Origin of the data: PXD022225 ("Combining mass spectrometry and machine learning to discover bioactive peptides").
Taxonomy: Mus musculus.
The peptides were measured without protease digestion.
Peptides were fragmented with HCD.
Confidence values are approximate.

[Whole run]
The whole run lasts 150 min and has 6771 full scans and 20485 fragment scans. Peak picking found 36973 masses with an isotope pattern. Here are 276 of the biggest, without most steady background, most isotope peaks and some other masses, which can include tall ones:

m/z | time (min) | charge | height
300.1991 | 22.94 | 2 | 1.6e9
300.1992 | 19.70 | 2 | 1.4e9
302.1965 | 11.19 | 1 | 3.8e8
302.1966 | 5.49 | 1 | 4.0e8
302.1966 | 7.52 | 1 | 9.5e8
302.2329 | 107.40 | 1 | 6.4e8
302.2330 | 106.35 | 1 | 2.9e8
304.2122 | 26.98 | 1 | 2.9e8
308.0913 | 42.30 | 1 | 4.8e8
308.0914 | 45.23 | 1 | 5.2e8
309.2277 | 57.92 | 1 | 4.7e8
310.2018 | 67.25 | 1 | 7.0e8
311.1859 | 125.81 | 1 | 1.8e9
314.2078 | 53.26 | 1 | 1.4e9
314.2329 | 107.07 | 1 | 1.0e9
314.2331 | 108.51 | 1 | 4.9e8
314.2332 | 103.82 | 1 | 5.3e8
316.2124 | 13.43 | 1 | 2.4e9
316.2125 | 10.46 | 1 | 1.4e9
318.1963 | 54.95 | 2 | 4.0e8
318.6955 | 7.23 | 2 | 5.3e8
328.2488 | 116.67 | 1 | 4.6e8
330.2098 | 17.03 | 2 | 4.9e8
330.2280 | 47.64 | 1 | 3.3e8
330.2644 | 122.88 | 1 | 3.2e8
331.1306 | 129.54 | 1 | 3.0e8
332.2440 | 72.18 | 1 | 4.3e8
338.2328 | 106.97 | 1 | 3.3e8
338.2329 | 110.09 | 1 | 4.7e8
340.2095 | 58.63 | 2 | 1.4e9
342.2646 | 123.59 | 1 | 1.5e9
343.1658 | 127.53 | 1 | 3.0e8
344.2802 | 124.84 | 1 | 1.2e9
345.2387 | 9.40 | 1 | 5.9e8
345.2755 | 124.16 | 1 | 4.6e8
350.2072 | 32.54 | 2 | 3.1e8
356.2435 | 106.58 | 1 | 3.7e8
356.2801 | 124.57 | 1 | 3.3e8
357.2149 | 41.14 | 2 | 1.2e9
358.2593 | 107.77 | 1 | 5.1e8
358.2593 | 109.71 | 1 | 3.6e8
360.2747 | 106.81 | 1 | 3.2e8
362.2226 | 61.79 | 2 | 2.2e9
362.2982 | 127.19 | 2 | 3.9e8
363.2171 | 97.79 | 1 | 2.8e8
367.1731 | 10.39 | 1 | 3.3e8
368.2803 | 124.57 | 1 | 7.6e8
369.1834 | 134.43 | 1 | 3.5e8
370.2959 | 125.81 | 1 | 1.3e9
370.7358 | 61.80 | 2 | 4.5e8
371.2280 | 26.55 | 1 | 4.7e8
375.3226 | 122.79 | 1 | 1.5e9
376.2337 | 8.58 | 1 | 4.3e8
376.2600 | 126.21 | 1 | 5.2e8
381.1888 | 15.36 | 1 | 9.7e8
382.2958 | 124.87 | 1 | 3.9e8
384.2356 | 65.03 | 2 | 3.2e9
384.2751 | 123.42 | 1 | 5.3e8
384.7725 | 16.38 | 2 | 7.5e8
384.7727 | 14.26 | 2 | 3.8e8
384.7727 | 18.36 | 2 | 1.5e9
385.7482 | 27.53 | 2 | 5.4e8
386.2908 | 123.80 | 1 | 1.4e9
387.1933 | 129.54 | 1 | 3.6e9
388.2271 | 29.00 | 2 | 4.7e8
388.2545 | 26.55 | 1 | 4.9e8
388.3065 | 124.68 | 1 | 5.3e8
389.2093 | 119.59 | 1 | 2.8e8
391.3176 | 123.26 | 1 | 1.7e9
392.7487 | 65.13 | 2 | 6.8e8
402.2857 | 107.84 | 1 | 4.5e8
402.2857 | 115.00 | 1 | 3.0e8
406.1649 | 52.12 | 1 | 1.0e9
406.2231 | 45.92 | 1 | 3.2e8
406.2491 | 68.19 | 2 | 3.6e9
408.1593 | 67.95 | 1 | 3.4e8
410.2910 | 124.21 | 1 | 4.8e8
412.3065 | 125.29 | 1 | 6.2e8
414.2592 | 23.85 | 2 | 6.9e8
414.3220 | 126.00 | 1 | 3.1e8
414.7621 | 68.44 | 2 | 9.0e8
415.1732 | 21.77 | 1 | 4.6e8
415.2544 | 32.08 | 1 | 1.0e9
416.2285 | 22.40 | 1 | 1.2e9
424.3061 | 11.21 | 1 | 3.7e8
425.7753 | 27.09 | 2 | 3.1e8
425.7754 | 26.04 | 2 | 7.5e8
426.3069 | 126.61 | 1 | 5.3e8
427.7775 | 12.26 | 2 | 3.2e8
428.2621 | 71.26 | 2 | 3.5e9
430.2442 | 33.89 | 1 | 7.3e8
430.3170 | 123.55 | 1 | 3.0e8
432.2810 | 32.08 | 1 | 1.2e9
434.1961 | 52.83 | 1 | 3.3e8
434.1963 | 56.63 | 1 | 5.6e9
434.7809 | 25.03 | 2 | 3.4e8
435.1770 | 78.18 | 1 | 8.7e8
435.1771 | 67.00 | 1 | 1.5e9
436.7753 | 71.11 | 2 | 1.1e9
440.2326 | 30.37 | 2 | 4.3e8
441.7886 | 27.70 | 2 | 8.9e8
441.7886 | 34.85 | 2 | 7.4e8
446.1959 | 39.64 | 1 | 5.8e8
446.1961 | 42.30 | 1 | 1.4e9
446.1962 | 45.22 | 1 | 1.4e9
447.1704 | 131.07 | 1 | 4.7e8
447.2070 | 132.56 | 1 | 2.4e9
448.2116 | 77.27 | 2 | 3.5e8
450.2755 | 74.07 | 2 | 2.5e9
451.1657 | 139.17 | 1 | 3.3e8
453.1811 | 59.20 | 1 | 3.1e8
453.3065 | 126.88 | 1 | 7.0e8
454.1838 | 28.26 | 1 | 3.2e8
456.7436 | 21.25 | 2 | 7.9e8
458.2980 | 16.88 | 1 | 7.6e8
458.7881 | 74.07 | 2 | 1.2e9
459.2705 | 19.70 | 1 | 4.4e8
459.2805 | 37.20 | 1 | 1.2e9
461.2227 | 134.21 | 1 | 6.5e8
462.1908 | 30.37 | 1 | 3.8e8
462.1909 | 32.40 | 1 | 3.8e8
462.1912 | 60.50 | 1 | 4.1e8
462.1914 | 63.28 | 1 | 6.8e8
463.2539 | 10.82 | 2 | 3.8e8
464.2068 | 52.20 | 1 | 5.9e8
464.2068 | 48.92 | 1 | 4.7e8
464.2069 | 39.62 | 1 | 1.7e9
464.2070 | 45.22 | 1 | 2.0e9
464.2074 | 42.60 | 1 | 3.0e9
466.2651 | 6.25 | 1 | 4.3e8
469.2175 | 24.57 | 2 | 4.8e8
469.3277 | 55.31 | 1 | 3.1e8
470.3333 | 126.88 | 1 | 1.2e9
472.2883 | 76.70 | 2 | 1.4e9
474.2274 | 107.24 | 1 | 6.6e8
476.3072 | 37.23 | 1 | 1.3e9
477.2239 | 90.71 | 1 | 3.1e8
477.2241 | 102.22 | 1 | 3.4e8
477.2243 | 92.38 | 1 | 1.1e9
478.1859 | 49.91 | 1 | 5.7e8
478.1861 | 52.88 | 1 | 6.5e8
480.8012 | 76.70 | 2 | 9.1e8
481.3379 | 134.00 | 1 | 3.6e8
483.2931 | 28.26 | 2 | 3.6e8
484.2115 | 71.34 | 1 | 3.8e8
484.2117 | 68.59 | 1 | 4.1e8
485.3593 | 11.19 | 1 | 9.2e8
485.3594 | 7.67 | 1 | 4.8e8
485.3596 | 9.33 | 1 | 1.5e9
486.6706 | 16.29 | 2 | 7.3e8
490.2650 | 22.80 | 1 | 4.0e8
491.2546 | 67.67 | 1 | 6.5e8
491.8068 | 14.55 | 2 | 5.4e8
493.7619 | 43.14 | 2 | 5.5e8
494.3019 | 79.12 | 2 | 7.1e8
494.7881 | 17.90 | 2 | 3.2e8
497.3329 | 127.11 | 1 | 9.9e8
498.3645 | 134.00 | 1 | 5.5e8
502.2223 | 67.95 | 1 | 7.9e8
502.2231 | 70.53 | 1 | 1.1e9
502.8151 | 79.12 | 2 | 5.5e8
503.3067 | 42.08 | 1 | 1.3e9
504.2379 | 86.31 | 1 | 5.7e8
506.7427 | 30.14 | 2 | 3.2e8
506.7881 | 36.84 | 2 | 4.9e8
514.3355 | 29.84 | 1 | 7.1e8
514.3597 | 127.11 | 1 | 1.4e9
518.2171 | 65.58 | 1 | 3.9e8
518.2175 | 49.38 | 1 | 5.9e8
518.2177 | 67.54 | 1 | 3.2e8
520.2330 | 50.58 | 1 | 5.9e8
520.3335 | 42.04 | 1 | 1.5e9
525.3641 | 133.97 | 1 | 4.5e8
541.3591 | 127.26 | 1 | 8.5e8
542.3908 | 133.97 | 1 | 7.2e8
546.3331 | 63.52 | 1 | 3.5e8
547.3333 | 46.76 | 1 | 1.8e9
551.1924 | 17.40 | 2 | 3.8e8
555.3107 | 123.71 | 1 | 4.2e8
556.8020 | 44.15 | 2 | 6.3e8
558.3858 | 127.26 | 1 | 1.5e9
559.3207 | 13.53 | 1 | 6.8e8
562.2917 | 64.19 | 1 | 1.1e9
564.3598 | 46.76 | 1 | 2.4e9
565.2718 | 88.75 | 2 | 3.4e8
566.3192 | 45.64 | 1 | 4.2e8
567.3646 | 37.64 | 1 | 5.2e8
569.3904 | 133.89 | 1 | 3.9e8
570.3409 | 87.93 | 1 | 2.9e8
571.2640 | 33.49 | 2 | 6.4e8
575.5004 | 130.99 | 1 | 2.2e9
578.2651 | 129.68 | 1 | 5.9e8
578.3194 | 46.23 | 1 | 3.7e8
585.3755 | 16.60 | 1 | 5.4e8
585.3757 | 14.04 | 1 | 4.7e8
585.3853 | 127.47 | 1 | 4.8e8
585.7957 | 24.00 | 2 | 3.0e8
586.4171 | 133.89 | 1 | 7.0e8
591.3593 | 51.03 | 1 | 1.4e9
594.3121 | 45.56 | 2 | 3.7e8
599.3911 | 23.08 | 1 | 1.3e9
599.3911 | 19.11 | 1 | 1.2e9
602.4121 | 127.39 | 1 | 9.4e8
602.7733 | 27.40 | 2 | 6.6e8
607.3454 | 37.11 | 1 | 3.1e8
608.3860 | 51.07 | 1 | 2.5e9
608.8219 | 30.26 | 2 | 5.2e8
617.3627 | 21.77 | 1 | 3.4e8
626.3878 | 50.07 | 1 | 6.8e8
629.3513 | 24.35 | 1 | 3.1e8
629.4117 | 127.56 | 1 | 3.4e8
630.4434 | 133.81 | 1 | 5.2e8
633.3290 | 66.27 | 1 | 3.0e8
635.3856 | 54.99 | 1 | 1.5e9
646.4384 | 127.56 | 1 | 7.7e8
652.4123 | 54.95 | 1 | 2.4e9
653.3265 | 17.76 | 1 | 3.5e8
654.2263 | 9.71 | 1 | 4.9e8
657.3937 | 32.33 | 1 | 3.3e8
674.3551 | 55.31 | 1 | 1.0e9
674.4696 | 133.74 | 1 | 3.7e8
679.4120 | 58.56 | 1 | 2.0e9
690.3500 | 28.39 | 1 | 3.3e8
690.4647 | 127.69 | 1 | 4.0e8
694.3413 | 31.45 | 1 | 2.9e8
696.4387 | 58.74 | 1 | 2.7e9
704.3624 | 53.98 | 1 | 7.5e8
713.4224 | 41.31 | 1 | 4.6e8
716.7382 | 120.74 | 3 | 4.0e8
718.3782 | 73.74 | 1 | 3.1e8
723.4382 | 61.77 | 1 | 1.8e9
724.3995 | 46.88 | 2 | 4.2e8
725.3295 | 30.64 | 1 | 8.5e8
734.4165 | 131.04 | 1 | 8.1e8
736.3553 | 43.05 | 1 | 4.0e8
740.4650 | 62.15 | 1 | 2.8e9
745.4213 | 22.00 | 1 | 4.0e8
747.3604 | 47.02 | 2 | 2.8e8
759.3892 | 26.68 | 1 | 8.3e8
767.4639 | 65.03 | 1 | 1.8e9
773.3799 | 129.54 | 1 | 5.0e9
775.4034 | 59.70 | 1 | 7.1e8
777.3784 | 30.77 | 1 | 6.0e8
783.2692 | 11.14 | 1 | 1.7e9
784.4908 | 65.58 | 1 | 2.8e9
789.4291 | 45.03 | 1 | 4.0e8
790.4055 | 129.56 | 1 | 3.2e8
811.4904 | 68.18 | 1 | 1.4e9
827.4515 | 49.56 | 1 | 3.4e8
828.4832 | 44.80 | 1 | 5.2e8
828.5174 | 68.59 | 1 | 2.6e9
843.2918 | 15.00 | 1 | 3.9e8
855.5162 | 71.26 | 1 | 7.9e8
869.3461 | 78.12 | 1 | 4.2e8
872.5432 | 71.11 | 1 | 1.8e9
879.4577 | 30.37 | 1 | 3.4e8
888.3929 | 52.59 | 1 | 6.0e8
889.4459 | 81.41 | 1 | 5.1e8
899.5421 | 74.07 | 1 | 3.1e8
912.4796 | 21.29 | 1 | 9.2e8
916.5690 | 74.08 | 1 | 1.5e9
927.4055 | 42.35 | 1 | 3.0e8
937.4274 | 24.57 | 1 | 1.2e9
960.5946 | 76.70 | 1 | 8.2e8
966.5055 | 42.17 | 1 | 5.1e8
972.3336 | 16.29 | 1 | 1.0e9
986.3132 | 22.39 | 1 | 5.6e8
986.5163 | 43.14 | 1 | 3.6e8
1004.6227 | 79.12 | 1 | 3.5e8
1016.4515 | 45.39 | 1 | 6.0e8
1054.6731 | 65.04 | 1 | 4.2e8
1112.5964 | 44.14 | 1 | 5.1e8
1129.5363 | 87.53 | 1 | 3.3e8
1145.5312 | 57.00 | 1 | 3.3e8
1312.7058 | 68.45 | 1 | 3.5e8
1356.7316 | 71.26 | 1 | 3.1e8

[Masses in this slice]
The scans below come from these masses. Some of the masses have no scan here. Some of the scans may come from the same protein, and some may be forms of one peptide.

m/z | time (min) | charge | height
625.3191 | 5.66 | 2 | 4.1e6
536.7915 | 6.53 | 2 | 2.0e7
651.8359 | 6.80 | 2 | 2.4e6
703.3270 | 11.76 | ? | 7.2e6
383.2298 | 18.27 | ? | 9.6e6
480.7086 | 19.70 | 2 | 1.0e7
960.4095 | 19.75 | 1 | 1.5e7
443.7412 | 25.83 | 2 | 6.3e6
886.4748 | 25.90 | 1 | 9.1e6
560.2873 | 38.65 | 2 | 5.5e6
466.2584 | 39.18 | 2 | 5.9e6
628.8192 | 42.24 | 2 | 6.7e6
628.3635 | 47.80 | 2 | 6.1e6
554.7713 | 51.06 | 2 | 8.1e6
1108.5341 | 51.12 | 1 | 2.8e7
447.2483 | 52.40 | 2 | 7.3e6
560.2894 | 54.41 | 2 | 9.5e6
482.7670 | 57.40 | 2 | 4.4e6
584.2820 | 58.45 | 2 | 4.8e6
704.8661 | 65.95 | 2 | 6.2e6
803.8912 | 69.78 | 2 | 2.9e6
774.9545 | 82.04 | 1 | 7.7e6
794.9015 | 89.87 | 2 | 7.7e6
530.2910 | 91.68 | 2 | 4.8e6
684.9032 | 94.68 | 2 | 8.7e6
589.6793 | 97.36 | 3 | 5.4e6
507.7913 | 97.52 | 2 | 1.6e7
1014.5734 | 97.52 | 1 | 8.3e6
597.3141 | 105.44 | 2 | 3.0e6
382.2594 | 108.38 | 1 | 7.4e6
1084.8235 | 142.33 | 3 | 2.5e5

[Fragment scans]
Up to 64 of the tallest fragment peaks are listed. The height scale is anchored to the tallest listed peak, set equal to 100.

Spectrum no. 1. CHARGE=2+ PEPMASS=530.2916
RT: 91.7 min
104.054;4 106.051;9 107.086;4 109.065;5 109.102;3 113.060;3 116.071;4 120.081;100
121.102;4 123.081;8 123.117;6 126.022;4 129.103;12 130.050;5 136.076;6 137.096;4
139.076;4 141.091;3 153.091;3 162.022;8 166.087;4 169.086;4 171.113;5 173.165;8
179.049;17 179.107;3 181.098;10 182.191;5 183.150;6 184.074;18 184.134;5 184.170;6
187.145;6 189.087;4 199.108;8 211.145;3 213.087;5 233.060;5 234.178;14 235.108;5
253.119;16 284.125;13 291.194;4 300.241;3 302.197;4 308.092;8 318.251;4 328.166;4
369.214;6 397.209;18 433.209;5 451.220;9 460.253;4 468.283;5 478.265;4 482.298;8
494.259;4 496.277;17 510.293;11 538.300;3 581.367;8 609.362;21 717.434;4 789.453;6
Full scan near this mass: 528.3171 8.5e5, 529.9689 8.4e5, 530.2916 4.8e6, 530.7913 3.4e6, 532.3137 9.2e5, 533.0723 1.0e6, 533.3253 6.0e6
Sequence: LPDALVPTFS
Confidence in the match: 99%
Other candidates: none found
Protein: Lysosome-associated membrane glycoprotein 1 (Lamp1, P11438)
Identified fragments: y1 = 106.051, imm. F = 120.081, a2 = 183.150, b2 = 211.145, y2-H2O = 235.108, y2 = 253.119, int. PDA = 284.125, a4 = 369.214, b4 = 397.209, y4-H2O = 433.209, y4 = 451.220, a5 = 482.298, int. PDALV = 496.277, b5 = 510.293, a6 = 581.367, b6 = 609.362, b8-H2O = 789.453

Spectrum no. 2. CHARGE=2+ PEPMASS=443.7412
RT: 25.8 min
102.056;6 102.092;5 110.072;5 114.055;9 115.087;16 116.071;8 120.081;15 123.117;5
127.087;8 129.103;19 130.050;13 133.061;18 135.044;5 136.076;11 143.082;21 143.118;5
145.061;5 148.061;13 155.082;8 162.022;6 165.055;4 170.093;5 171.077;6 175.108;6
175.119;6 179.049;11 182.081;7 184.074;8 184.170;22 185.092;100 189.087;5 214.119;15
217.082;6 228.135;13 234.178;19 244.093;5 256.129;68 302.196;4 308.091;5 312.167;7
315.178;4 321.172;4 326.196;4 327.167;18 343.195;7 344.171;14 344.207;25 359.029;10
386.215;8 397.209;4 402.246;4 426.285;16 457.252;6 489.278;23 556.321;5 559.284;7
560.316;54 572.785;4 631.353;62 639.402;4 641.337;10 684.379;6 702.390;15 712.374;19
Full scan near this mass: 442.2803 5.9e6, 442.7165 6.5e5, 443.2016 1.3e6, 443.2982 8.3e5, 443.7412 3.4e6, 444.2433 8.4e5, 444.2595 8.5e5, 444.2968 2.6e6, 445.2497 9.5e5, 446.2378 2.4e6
Sequence: [Acetyl]-AAAAASRAVG
Confidence in the match: 99%
Other candidates: none found
Protein: NADH dehydrogenase [ubiquinone] 1 alpha subcomplex subunit 2 (Ndufa2, Q9CQ75)
Identified fragments: b1 = 114.055, int. AA-CO = 115.087, int. AA = 143.082, y2 = 175.108, b2 = 185.092, int. AAA = 214.119, a3 = 228.135, b3 = 256.129, b7-H2O(2+) = 312.167, int. ASR = 315.178, b7(2+) = 321.172, b4 = 327.167, int. AASR = 386.215, y4 = 402.246, y5 = 489.278, y6 = 560.316, y7 = 631.353, b7 = 641.337, y8-H2O = 684.379, y8 = 702.390, b8 = 712.374

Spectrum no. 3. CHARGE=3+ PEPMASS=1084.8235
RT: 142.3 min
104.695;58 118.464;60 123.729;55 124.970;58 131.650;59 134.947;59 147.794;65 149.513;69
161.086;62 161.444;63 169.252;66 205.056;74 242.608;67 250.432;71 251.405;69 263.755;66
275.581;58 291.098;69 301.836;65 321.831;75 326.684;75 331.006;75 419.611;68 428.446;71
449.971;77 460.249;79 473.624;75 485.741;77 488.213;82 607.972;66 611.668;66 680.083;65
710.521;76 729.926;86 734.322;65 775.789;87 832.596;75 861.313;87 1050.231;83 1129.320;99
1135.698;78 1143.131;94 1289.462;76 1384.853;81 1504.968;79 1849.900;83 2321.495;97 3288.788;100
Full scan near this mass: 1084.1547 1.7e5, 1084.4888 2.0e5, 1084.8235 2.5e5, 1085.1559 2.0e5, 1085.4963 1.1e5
Sequence: unassigned

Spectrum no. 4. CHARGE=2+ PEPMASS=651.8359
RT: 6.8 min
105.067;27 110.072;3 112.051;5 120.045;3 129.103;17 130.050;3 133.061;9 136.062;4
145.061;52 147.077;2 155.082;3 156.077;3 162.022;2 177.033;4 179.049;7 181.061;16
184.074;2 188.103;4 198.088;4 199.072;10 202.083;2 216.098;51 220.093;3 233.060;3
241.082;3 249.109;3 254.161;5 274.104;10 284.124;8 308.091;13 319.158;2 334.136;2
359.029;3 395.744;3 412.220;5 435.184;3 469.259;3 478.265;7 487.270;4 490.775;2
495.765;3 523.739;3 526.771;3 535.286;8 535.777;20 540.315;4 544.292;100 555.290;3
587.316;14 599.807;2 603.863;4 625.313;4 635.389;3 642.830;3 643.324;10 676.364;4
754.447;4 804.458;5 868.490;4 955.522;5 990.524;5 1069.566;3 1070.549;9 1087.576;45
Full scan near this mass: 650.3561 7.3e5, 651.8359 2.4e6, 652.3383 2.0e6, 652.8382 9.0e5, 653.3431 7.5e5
Sequence: SQPGEKKLTGGSN
Confidence in the match: 99%
Other candidates: none found
Protein: Phosphatidylinositol-binding clathrin assembly protein (Picalm, Q7M6Y3)
Identified fragments: y1 = 133.061, int. GS = 145.061, int. PG = 155.082, a2 = 188.103, b2-H2O = 198.088, b2-NH3 = 199.072, y2-H2O = 202.083, b2 = 216.098, y2 = 220.093, int. PGE = 284.124, y4 = 334.136, int. PGEK = 412.220, y5 = 435.184, y10(2+) = 495.765, y11-H2O(2+) = 535.286, y11-NH3(2+) = 535.777, int. PGEKK = 540.315, y11(2+) = 544.292, y12-NH3(2+) = 599.807, precursor-H2O(2+) = 642.830, precursor-NH3(2+) = 643.324, y7 = 676.364, y8 = 804.458, b8 = 868.490, y10 = 990.524, y11-H2O = 1069.566, y11-NH3 = 1070.549, y11 = 1087.576

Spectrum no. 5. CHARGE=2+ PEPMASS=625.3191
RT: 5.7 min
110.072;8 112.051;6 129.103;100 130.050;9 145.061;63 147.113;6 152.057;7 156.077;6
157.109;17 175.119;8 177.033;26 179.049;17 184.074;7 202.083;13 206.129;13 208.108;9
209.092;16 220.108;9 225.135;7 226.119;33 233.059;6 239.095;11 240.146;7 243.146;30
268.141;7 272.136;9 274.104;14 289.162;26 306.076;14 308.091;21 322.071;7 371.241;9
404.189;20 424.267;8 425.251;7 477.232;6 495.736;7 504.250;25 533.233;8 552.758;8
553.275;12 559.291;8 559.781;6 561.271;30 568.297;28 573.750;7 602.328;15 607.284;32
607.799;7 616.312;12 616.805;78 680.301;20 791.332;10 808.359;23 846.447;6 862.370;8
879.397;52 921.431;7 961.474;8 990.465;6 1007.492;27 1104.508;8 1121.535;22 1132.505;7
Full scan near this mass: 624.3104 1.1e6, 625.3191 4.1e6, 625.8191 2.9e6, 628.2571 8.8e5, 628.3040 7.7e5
Sequence: KNKAQFEDRN
Confidence in the match: 99%
Other candidates: none found
Protein: Protein dpy-30 homolog (Dpy30, Q99LT0)
Identified fragments: b2-H2O = 225.135, b2-NH3 = 226.119, b2 = 243.146, y2-NH3 = 272.136, y2 = 289.162, b3 = 371.241, y3 = 404.189, b4-H2O = 424.267, b4-NH3 = 425.251, y8-NH3(2+) = 495.736, y8(2+) = 504.250, y4 = 533.233, y9-NH3(2+) = 552.758, b9(2+) = 559.291, y9(2+) = 561.271, precursor-H2O(2+) = 616.312, precursor-NH3(2+) = 616.805, y5 = 680.301, y6-NH3 = 791.332, y6 = 808.359, b7 = 846.447, y7-NH3 = 862.370, y7 = 879.397, b8 = 961.474, y8-NH3 = 990.465, y8 = 1007.492, y9-NH3 = 1104.508, y9 = 1121.535

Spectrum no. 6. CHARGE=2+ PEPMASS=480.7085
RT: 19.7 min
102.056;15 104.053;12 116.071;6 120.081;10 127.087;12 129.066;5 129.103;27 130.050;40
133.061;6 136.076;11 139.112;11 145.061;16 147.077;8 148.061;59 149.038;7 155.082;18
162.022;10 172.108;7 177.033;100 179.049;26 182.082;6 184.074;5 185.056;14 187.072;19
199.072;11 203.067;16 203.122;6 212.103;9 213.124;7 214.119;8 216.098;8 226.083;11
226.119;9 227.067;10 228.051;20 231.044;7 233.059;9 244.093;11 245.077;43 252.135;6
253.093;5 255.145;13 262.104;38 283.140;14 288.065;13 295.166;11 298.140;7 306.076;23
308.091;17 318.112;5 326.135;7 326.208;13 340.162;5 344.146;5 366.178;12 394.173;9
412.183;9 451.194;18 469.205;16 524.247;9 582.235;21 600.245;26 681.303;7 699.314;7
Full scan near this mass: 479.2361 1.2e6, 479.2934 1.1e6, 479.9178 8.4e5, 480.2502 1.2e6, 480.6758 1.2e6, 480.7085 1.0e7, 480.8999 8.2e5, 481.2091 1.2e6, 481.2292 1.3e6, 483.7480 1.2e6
Sequence: GPGAGEMVNE
Confidence in the match: 99%
Other candidates: none found
Protein: Dihydrolipoyl dehydrogenase, mitochondrial (Dld, O08749)
Identified fragments: imm. E = 102.056, imm. M = 104.053, a2 = 127.087, y1-H2O = 130.050, y1 = 148.061, b2 = 155.082, b3 = 212.103, int. PGA = 226.119, y2-H2O = 244.093, y2-NH3 = 245.077, a4 = 255.145, y2 = 262.104, b4 = 283.140, int. GEM = 318.112, b5 = 340.162, y3-NH3 = 344.146, int. PGAGE = 412.183, b6-H2O = 451.194, b6 = 469.205, b7-H2O = 582.235, b7 = 600.245, b8-H2O = 681.303, b8 = 699.314

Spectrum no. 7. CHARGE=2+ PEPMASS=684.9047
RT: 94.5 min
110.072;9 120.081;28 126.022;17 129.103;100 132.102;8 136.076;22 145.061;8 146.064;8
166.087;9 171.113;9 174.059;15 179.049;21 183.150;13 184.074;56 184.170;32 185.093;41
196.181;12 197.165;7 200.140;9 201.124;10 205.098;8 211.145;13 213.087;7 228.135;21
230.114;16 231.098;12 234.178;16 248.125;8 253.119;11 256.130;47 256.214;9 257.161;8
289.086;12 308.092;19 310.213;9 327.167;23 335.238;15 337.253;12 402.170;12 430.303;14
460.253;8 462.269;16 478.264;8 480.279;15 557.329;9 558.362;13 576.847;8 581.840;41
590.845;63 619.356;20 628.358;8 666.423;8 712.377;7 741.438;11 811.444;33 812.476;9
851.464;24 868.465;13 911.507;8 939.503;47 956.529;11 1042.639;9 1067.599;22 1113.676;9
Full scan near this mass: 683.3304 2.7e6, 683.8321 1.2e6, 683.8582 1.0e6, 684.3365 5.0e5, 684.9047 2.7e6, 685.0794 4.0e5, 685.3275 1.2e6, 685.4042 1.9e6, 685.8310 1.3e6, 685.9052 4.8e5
Relative to scan 2, this peptide measures about 482.33 Da heavier. Shared peaks include scan 2's b2, b3, b4 and b8. Moved by the same mass: that scan's y6 to 1042.639 (y11 here), y7 to 1113.676 (y12 here).
Sequence: [Acetyl]-AAAAASRAVGAKLGL
Confidence in the match: 99%
Other candidates: none found
Protein: NADH dehydrogenase [ubiquinone] 1 alpha subcomplex subunit 2 (Ndufa2, Q9CQ75)
Identified fragments: y1 = 132.102, y2-H2O = 171.113, b2 = 185.093, a3 = 228.135, int. AAS = 230.114, b3 = 256.130, int. GAK = 257.161, b4 = 327.167, y4 = 430.303, y6 = 558.362, b13-H2O(2+) = 581.840, b13(2+) = 590.845, b14(2+) = 619.356, b8 = 712.377, b9 = 811.444, b10 = 868.465, a11 = 911.507, b11 = 939.503, y11 = 1042.639, b12 = 1067.599, y12 = 1113.676

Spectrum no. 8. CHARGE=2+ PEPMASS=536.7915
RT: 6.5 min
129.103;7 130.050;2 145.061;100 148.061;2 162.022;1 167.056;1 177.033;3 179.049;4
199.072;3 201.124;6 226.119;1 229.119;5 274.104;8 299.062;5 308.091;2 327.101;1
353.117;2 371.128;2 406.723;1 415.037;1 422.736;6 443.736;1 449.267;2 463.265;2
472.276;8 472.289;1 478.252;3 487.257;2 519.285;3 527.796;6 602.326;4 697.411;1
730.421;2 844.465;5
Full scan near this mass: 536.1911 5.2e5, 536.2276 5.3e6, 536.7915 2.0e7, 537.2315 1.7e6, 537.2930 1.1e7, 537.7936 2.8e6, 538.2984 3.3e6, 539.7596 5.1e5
Sequence: VENKNRALE
Confidence in the match: 99%
Other candidates: none found
Protein: Lysosome-associated membrane glycoprotein 1 (Lamp1, P11438)
Identified fragments: y1-H2O = 130.050, y1 = 148.061, a2 = 201.124, b2 = 229.119, b7(2+) = 406.723, y7(2+) = 422.736, b8(2+) = 463.265, y8-H2O(2+) = 478.252, y8(2+) = 487.257, y5 = 602.326, y6 = 730.421, y7 = 844.465

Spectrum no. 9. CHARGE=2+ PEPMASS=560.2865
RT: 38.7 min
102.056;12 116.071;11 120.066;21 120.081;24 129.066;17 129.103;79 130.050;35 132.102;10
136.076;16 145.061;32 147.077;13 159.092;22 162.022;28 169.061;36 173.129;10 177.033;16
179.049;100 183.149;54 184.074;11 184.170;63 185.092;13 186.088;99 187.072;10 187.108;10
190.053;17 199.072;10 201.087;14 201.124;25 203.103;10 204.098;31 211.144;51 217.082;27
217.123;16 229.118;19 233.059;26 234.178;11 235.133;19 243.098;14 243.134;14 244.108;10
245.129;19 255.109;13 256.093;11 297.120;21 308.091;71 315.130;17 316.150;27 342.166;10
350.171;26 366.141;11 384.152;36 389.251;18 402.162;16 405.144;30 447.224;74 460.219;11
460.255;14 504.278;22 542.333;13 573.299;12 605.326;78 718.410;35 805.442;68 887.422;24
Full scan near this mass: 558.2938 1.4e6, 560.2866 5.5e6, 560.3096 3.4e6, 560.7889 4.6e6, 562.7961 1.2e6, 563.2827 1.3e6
Sequence: [Acetyl]-SGQSLTDRIT
Confidence in the match: 99%
Other candidates: none found
Protein: Phosphatidylinositol-binding clathrin assembly protein (Picalm, Q7M6Y3)
Identified fragments: a1 = 102.056, y1 = 120.066, b1 = 130.050, b2-H2O = 169.061, b2 = 187.072, b3-H2O = 297.120, b3 = 315.130, b4-H2O = 384.152, y3 = 389.251, b4 = 402.162, y4 = 504.278, y5 = 605.326, y6 = 718.410, y7 = 805.442, b8 = 887.422

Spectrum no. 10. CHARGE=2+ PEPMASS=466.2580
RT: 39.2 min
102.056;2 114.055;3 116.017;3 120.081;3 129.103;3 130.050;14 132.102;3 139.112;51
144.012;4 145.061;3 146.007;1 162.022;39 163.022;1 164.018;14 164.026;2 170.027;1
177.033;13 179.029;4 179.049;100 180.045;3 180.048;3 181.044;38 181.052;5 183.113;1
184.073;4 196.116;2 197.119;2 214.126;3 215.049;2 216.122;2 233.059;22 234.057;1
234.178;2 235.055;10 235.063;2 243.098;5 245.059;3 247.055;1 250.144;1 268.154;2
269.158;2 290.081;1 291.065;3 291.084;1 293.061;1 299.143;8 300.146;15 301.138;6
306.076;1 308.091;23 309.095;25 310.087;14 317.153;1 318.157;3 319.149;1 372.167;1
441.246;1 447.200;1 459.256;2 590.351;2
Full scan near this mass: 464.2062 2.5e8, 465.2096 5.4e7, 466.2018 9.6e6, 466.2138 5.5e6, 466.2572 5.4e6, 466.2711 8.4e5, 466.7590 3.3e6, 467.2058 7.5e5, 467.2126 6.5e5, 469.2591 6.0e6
Sequence: [Acetyl]-AEVGSKSVL
Confidence in the match: 90%
Other candidates: none found
Protein: Low molecular weight phosphotyrosine protein phosphatase (Acp1, Q9D358)
Identified fragments: imm. E = 102.056, b1 = 114.055, y1 = 132.102, b2 = 243.098, b6-NH3(2+) = 299.143, y6 = 590.351

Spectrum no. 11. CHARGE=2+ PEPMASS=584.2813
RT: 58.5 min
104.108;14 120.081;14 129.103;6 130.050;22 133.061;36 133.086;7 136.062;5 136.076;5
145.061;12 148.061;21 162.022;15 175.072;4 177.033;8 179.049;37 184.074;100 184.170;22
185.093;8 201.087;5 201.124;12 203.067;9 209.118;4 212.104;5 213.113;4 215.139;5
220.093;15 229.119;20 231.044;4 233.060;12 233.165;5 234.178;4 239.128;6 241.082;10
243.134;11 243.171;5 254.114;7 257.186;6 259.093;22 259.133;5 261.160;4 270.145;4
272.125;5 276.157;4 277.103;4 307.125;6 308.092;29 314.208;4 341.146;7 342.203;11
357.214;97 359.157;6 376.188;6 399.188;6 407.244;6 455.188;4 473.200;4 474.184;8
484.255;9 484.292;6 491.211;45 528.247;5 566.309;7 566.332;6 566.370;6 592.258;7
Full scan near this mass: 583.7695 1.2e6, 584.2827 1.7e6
Sequence: IDIFSTPSSSN
Confidence in the match: 99%
Other candidates: none found
Protein: Phosphatidylinositol-binding clathrin assembly protein (Picalm, Q7M6Y3)
Identified fragments: imm. F = 120.081, y1 = 133.061, a2 = 201.124, y2-NH3 = 203.067, y2 = 220.093, b2 = 229.119, int. PSS-H2O = 254.114, int. PSS = 272.125, y3 = 307.125, a3 = 314.208, b3 = 342.203, int. PSSS = 359.157, int. DIF = 376.188, y5-H2O = 473.200, y5-NH3 = 474.184, y5 = 491.211, y6 = 592.258

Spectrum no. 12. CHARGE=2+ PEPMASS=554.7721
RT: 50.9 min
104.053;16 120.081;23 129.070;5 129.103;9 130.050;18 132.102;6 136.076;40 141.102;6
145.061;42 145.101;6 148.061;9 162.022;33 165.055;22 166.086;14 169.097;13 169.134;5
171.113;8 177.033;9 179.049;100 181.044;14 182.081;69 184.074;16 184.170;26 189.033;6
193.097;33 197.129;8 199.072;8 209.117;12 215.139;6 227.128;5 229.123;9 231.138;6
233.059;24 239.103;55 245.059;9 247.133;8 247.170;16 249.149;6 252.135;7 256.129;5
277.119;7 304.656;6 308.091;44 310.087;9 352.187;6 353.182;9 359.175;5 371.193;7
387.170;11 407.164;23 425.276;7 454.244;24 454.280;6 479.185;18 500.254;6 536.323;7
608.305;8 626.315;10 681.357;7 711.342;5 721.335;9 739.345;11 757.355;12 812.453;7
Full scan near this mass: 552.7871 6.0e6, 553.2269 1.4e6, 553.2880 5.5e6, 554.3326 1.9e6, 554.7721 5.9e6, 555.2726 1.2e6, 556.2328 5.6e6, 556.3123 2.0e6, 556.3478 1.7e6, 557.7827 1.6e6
Sequence: PATTPTGMIGY
Confidence in the match: 99%
Other candidates: none found
Protein: Phosphatidylinositol-binding clathrin assembly protein (Picalm, Q7M6Y3)
Identified fragments: imm. M = 104.053, imm. Y = 136.076, a2 = 141.102, b2 = 169.097, y1 = 182.081, y2 = 239.103, b3-H2O = 252.135, int. PTG = 256.129, y3 = 352.187, b4-H2O = 353.182, int. GMIG = 359.175, b4 = 371.193, int. PTGM = 387.170, int. PTGMI = 500.254, b7-H2O = 608.305, b7 = 626.315, b8-H2O = 739.345, b8 = 757.355

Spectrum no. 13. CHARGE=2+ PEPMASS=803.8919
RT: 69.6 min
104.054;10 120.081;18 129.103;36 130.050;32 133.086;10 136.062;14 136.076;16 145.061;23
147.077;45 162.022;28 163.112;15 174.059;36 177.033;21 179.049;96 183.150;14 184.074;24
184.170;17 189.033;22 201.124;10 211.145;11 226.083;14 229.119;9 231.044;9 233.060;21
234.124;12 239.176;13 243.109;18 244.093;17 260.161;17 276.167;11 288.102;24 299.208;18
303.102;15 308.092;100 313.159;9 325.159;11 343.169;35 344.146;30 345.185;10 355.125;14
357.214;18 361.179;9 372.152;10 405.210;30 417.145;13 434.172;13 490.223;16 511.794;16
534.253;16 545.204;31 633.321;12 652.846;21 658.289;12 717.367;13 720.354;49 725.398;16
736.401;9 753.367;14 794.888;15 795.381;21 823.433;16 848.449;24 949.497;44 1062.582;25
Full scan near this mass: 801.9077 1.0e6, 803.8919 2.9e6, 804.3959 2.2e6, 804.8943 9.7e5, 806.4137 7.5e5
Sequence: [Acetyl]-MENQLTKSVEERT
Confidence in the match: 99%
Other candidates: none found
Protein: Peroxisomal carnitine O-octanoyltransferase (Crot, Q9DC50)
Identified fragments: imm. M = 104.054, b1 = 174.059, y2 = 276.167, b2 = 303.102, int. ENQ = 372.152, y3 = 405.210, b3 = 417.145, y4 = 534.253, b4 = 545.204, y5 = 633.321, y11(2+) = 652.846, b5 = 658.289, y12(2+) = 717.367, y6 = 720.354, precursor-H2O(2+) = 794.888, precursor-NH3(2+) = 795.381, y7 = 848.449, y8 = 949.497, y9 = 1062.582

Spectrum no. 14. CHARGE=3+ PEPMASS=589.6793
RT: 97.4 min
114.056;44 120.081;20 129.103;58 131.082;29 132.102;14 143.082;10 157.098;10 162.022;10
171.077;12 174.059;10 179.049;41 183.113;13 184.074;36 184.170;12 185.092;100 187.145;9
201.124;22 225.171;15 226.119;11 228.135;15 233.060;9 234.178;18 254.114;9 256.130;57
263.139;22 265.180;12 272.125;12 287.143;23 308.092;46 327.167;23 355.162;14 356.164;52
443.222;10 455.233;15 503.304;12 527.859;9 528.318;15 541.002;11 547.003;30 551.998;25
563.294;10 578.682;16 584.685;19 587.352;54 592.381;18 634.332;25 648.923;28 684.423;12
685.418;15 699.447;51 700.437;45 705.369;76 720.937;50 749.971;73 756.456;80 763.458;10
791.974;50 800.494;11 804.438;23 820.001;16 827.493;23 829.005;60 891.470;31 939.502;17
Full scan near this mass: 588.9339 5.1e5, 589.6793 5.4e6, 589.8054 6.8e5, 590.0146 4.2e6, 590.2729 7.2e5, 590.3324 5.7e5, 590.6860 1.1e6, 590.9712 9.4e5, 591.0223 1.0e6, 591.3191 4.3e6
Compared with scan 7, this peptide measures about 398.22 Da heavier. The peaks in common include that scan's b2, b3, b4, b11 and y1.
Sequence: [Acetyl]-AAAAASRAVGAKLGLREI
Confidence in the match: 99%
Other candidates: none found
Protein: NADH dehydrogenase [ubiquinone] 1 alpha subcomplex subunit 2 (Ndufa2, Q9CQ75)
Identified fragments: b1 = 114.056, y1 = 132.102, a2 = 157.098, b2 = 185.092, a3 = 228.135, b3 = 256.130, b4 = 327.167, y16(3+) = 528.318, y17(3+) = 551.998, y5 = 587.352, y13(2+) = 685.418, y6 = 700.437, y14(2+) = 720.937, y15(2+) = 756.456, y16(2+) = 791.974, y17(2+) = 827.493, b11 = 939.502

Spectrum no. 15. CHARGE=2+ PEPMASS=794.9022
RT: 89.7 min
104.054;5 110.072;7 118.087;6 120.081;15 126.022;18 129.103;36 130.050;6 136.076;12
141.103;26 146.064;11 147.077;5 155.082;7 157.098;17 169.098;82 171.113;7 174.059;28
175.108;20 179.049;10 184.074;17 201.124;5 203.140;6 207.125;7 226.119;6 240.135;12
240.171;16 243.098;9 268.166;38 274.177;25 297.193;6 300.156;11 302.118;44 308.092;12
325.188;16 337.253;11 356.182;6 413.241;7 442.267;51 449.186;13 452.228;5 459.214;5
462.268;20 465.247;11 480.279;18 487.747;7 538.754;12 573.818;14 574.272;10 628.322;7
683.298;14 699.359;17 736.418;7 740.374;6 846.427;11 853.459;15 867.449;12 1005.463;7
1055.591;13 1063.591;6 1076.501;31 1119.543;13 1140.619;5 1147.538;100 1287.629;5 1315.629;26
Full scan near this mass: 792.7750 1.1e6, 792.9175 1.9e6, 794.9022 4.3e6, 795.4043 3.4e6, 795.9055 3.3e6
Sequence: [Acetyl]-MQFPHPGPAAAPAVGV
Confidence in the match: 99%
Other candidates: none found
Protein: Hematopoietically-expressed homeobox protein Hhex (Hhex, P43120)
Identified fragments: imm. M = 104.054, imm. H = 110.072, y1 = 118.087, imm. F = 120.081, int. PA-CO = 141.103, a1 = 146.064, int. PG = 155.082, y2-H2O = 157.098, int. PA = 169.098, int. AV = 171.113, b1 = 174.059, y2 = 175.108, int. GPA = 226.119, int. PAA = 240.135, int. PAV = 268.166, y3 = 274.177, b2 = 302.118, int. PAVG = 325.188, y5 = 442.267, b3 = 449.186, int. PGPAAA = 465.247, b10(2+) = 538.754, b11(2+) = 574.272, b5 = 683.298, b9 = 1005.463, b10 = 1076.501, a11 = 1119.543, y13 = 1140.619, b11 = 1147.538, a13 = 1287.629, b13 = 1315.629

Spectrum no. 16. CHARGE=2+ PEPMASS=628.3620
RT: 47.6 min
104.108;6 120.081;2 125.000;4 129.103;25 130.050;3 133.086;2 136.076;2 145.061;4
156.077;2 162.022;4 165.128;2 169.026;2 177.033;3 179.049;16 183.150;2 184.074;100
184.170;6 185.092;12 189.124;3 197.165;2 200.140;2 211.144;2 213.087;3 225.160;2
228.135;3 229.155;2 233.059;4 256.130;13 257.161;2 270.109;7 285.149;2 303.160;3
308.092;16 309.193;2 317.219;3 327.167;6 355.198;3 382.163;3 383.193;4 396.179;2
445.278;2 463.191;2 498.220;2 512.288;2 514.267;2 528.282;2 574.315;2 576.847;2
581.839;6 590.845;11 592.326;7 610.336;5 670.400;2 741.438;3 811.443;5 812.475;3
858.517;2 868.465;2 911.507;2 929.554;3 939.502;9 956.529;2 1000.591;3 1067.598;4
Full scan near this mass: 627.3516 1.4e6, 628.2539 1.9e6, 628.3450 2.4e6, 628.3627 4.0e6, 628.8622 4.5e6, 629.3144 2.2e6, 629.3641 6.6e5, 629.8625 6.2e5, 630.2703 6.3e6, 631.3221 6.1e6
Relative to scan 7, the neutral mass is about 113.09 Da lighter. Shared peaks include that scan's b2, b3, b4, b9, b10, b11, b12 and b13(2+). Moved by the same mass: that scan's y4 to 317.219 (y3 here), y6 to 445.278 (y5 here), y11 to 929.554 (y10 here), y12 to 1000.591 (y11 here).
Sequence: [Acetyl]-AAAAASRAVGAKLG
Confidence in the match: 99%
Other candidates: none found
Protein: NADH dehydrogenase [ubiquinone] 1 alpha subcomplex subunit 2 (Ndufa2, Q9CQ75)
Identified fragments: b2 = 185.092, y2 = 189.124, a3 = 228.135, b3 = 256.130, int. GAK = 257.161, y3 = 317.219, b4 = 327.167, y5 = 445.278, b13-H2O(2+) = 581.839, b13(2+) = 590.845, b9 = 811.443, y9 = 858.517, b10 = 868.465, a11 = 911.507, y10 = 929.554, b11 = 939.502, y11 = 1000.591, b12 = 1067.598

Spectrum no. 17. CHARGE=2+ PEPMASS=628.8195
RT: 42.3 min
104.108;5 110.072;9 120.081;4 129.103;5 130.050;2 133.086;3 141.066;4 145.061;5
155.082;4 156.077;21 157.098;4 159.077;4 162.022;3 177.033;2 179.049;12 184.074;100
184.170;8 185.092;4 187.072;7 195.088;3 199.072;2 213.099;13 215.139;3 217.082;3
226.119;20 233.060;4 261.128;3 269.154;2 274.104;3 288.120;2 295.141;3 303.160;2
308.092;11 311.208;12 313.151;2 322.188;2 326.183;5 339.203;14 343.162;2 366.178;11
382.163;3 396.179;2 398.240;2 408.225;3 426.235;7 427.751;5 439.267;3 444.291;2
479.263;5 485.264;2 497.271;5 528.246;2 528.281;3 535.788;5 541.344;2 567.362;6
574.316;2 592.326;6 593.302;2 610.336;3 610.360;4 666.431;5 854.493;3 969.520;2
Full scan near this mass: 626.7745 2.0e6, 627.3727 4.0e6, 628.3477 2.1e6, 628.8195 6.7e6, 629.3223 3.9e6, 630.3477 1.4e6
Sequence: ADTDGMVKILGH
Confidence in the match: 99%
Other candidates: none found
Protein: Dihydrolipoyl dehydrogenase, mitochondrial (Dld, O08749)
Identified fragments: imm. H = 110.072, y1 = 156.077, a2 = 159.077, b2 = 187.072, y2-H2O = 195.088, y2 = 213.099, int. TDG = 274.104, b3 = 288.120, y3 = 326.183, y8(2+) = 427.751, y4 = 439.267, y9(2+) = 485.264, y10(2+) = 535.788, y5 = 567.362, y11(2+) = 593.302, y6 = 666.431, y8 = 854.493, y9 = 969.520

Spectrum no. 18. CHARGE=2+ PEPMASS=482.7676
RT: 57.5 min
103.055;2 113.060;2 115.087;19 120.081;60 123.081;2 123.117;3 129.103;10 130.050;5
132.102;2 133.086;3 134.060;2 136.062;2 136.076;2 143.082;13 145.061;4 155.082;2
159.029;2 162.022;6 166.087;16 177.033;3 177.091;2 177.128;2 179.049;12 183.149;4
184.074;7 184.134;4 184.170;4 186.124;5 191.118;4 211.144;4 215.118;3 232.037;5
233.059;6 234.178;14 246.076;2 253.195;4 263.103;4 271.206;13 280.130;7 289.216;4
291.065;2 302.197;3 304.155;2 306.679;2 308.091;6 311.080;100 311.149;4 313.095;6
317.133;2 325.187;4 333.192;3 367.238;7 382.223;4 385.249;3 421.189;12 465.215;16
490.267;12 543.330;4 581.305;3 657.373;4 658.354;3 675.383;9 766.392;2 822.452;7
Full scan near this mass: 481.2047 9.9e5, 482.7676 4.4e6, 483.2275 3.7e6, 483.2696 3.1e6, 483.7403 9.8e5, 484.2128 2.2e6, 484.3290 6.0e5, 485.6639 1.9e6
Sequence: AAFGKPINF
Confidence in the match: 99%
Other candidates: none found
Protein: Dihydrolipoyl dehydrogenase, mitochondrial (Dld, O08749)
Identified fragments: a2 = 115.087, imm. F = 120.081, b2 = 143.082, y1 = 166.087, y2-NH3 = 263.103, y2 = 280.130, int. PIN = 325.187, int. FGK = 333.192, y4 = 490.267, y6-NH3 = 658.354, y6 = 675.383, y7 = 822.452

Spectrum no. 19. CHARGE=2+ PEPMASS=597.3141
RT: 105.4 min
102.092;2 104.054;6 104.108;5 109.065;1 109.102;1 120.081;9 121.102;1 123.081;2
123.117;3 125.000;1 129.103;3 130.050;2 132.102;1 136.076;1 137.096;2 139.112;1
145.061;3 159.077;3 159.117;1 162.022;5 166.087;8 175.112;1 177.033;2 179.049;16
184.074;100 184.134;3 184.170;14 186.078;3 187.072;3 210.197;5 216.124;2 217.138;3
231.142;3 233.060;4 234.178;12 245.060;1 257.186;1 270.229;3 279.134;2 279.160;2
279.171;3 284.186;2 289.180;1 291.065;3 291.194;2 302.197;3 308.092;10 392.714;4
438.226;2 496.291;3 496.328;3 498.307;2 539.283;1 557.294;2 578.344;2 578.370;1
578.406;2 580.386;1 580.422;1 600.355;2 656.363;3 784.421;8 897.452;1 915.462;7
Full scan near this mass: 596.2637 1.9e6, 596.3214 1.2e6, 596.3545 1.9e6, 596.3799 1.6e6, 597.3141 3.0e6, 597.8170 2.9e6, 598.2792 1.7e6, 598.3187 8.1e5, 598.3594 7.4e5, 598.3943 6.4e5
Sequence: DAEKLVQMIF
Confidence in the match: 99%
Other candidates: none found
Protein: Peroxisomal carnitine O-octanoyltransferase (Crot, Q9DC50)
Identified fragments: imm. M = 104.054, imm. F = 120.081, a2 = 159.077, y1 = 166.087, b2 = 187.072, y2 = 279.171, b7(2+) = 392.714, b5-H2O = 539.283, b5 = 557.294, b6 = 656.363, b7 = 784.421, b8-H2O = 897.452, b8 = 915.462

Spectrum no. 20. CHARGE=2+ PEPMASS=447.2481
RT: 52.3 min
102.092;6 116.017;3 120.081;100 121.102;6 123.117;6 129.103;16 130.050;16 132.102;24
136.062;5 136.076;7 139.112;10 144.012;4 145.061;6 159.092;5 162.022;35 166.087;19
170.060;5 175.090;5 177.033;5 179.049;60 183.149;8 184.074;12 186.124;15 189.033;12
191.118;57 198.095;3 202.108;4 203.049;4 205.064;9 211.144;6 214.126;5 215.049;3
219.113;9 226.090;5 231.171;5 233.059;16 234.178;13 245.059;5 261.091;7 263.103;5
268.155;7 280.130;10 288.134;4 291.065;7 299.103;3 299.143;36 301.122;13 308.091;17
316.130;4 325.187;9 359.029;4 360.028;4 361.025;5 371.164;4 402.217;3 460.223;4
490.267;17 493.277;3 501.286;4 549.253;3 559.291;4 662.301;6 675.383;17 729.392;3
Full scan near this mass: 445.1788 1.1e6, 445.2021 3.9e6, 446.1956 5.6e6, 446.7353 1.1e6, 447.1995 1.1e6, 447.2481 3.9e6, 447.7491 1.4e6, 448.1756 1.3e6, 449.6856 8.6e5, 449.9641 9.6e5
Against scan 18, the neutral mass is about 71.04 Da lighter. Shared peaks include that scan's y1, y2, y4 and y6.
Sequence: AFGKPINF
Confidence in the match: 99%
Other candidates: none found
Protein: Dihydrolipoyl dehydrogenase, mitochondrial (Dld, O08749)
Identified fragments: imm. F = 120.081, y1 = 166.087, a2 = 191.118, b2 = 219.113, y2-NH3 = 263.103, y2 = 280.130, int. PIN = 325.187, y4 = 490.267, b5 = 501.286, y6 = 675.383

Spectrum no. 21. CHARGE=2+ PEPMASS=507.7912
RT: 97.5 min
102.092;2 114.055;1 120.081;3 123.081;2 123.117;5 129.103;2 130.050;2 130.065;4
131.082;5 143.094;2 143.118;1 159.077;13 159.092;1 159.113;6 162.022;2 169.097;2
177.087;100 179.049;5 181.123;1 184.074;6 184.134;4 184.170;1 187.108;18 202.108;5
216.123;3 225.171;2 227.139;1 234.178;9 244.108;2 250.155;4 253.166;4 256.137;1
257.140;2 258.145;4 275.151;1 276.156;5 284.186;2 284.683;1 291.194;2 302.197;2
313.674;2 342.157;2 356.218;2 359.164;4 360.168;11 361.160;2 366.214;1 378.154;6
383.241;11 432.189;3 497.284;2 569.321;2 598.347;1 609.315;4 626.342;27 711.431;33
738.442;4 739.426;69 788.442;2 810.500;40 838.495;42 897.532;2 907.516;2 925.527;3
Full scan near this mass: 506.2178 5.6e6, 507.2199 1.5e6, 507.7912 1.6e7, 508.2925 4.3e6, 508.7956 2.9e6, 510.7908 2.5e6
Sequence: [Acetyl]-ALRWGIVSA
Confidence in the match: 99%
Other candidates: none found
Protein: Trans-1,2-dihydrobenzene-1,2-diol dehydrogenase (Dhdh, Q9DBB8)
Identified fragments: b1 = 114.055, y2-H2O = 159.077, imm. W = 159.092, int. VS-CO = 159.113, int. VS-H2O = 169.097, y2 = 177.087, int. VS = 187.108, b2 = 227.139, int. WG = 244.108, y3-H2O = 258.145, y3 = 276.156, b5(2+) = 313.674, b3-NH3 = 366.214, b3 = 383.241, b4 = 569.321, a5 = 598.347, b5-NH3 = 609.315, b5 = 626.342, a6 = 711.431, b6 = 739.426, y7 = 788.442, a7 = 810.500, b7 = 838.495, a8 = 897.532, b8-H2O = 907.516, b8 = 925.527

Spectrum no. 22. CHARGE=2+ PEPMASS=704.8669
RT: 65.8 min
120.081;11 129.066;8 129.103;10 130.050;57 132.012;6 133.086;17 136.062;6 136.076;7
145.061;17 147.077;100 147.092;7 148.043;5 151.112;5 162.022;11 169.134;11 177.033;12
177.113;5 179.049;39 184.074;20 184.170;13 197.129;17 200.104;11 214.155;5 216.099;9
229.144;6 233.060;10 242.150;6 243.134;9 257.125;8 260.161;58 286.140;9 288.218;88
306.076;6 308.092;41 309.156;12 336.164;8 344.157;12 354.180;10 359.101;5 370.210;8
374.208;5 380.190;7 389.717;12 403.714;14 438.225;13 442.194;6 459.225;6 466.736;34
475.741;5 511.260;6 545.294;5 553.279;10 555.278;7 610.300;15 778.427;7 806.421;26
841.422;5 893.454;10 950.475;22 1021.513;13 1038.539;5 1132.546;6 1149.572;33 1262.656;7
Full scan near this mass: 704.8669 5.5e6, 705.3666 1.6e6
Sequence: PPNPFGPVSGAQIQ
Confidence in the match: 99%
Other candidates: none found
Protein: Phosphatidylinositol-binding clathrin assembly protein (Picalm, Q7M6Y3)
Identified fragments: imm. F = 120.081, y1-H2O = 129.066, y1-NH3 = 130.050, y1 = 147.077, int. SGA = 216.099, y2-H2O = 242.150, y2-NH3 = 243.134, int. GAQ = 257.125, y2 = 260.161, b3 = 309.156, int. SGAQ = 344.157, y3-H2O = 370.210, b5 = 553.279, b6 = 610.300, a8 = 778.427, b8 = 806.421, b9 = 893.454, b10 = 950.475, b11 = 1021.513, b12-NH3 = 1132.546, b12 = 1149.572, b13 = 1262.656

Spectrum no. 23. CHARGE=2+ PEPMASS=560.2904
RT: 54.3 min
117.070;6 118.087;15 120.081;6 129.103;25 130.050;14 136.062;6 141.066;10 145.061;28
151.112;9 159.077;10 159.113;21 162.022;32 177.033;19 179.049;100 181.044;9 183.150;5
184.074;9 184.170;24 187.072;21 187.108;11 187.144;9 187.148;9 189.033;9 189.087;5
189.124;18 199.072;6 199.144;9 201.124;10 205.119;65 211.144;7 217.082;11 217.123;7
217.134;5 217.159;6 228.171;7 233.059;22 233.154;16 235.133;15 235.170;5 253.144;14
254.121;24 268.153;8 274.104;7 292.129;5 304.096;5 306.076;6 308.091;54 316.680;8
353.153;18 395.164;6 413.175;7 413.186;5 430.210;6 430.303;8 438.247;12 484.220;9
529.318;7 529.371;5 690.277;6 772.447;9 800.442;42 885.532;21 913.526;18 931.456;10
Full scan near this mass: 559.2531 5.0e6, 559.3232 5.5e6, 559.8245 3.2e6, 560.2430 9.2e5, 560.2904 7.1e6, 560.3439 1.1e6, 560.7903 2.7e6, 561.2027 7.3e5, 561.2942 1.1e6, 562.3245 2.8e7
Against scan 17, the neutral mass is about 137.06 Da lighter. The peaks in common include that scan's b2. Moved by the same mass: that scan's y3 to 189.124 (y2 here), y5 to 430.303 (y4 here), y6 to 529.371 (y5 here).
Sequence: ADTDGMVKILG
Confidence in the match: 90%
Other candidates: none found
Protein: Dihydrolipoyl dehydrogenase, mitochondrial (Dld, O08749)
Identified fragments: a2 = 159.077, b2 = 187.072, y2 = 189.124, y4 = 430.303, y5 = 529.371, b7 = 690.277, b9 = 931.456

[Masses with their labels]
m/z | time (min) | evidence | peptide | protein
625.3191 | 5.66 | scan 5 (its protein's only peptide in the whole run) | KNKAQFEDRN | Dpy30 (rests on one peptide)
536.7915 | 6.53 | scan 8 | VENKNRALE | Lamp1
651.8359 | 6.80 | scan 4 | SQPGEKKLTGGSN | Picalm
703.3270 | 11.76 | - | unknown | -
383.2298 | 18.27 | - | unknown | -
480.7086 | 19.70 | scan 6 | GPGAGEMVNE | Dld
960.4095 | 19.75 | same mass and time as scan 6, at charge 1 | GPGAGEMVNE | Dld
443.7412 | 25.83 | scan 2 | [Acetyl]-AAAAASRAVG | Ndufa2
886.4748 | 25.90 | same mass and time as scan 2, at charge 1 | [Acetyl]-AAAAASRAVG | Ndufa2
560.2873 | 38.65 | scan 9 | [Acetyl]-SGQSLTDRIT | Picalm
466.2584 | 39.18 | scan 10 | [Acetyl]-AEVGSKSVL | Acp1
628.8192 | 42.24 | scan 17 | ADTDGMVKILGH | Dld
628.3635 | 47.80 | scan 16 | [Acetyl]-AAAAASRAVGAKLG | Ndufa2
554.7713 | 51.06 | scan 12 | PATTPTGMIGY | Picalm
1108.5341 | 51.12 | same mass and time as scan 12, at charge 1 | PATTPTGMIGY | Picalm
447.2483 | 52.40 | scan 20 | AFGKPINF | Dld
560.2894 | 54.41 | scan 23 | ADTDGMVKILG | Dld
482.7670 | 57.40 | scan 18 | AAFGKPINF | Dld
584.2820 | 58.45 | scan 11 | IDIFSTPSSSN | Picalm
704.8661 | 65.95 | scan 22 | PPNPFGPVSGAQIQ | Picalm
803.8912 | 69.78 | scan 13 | [Acetyl]-MENQLTKSVEERT | Crot
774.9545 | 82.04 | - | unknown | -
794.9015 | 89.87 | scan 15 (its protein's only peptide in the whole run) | [Acetyl]-MQFPHPGPAAAPAVGV | Hhex (rests on one peptide)
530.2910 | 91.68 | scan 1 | LPDALVPTFS | Lamp1
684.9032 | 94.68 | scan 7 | [Acetyl]-AAAAASRAVGAKLGL | Ndufa2
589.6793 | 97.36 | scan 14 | [Acetyl]-AAAAASRAVGAKLGLREI | Ndufa2
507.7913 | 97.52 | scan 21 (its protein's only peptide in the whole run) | [Acetyl]-ALRWGIVSA | Dhdh (rests on one peptide)
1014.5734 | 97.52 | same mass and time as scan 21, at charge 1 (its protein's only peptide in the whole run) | [Acetyl]-ALRWGIVSA | Dhdh (rests on one peptide)
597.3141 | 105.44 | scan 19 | DAEKLVQMIF | Crot
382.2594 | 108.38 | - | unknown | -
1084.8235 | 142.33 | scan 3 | unknown | -

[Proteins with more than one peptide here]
- Scans 1 and 8: 2 peptides of Lysosome-associated membrane glycoprotein 1 (Lamp1, P11438). These scans cover residues 268-276 and 299-308 of its 406 residues.
- Scans 2, 7, 14 and 16: 4 peptides of NADH dehydrogenase [ubiquinone] 1 alpha subcomplex subunit 2 (Ndufa2, Q9CQ75). These scans cover residues 2-19 of its 99 residues.
- Scans 4, 9, 11, 12 and 22: 5 peptides of Phosphatidylinositol-binding clathrin assembly protein (Picalm, Q7M6Y3). These scans cover residues 2-11, 374-384, 565-577, 609-619 and 645-658 of its 660 residues.
- Scans 6, 17, 18, 20 and 23: 5 peptides of Dihydrolipoyl dehydrogenase, mitochondrial (Dld, O08749). These scans cover residues 433-444, 457-466 and 501-509 of its 509 residues.
- Scans 13 and 19: 2 peptides of Peroxisomal carnitine O-octanoyltransferase (Crot, Q9DC50). These scans cover residues 1-13 and 588-597 of its 612 residues.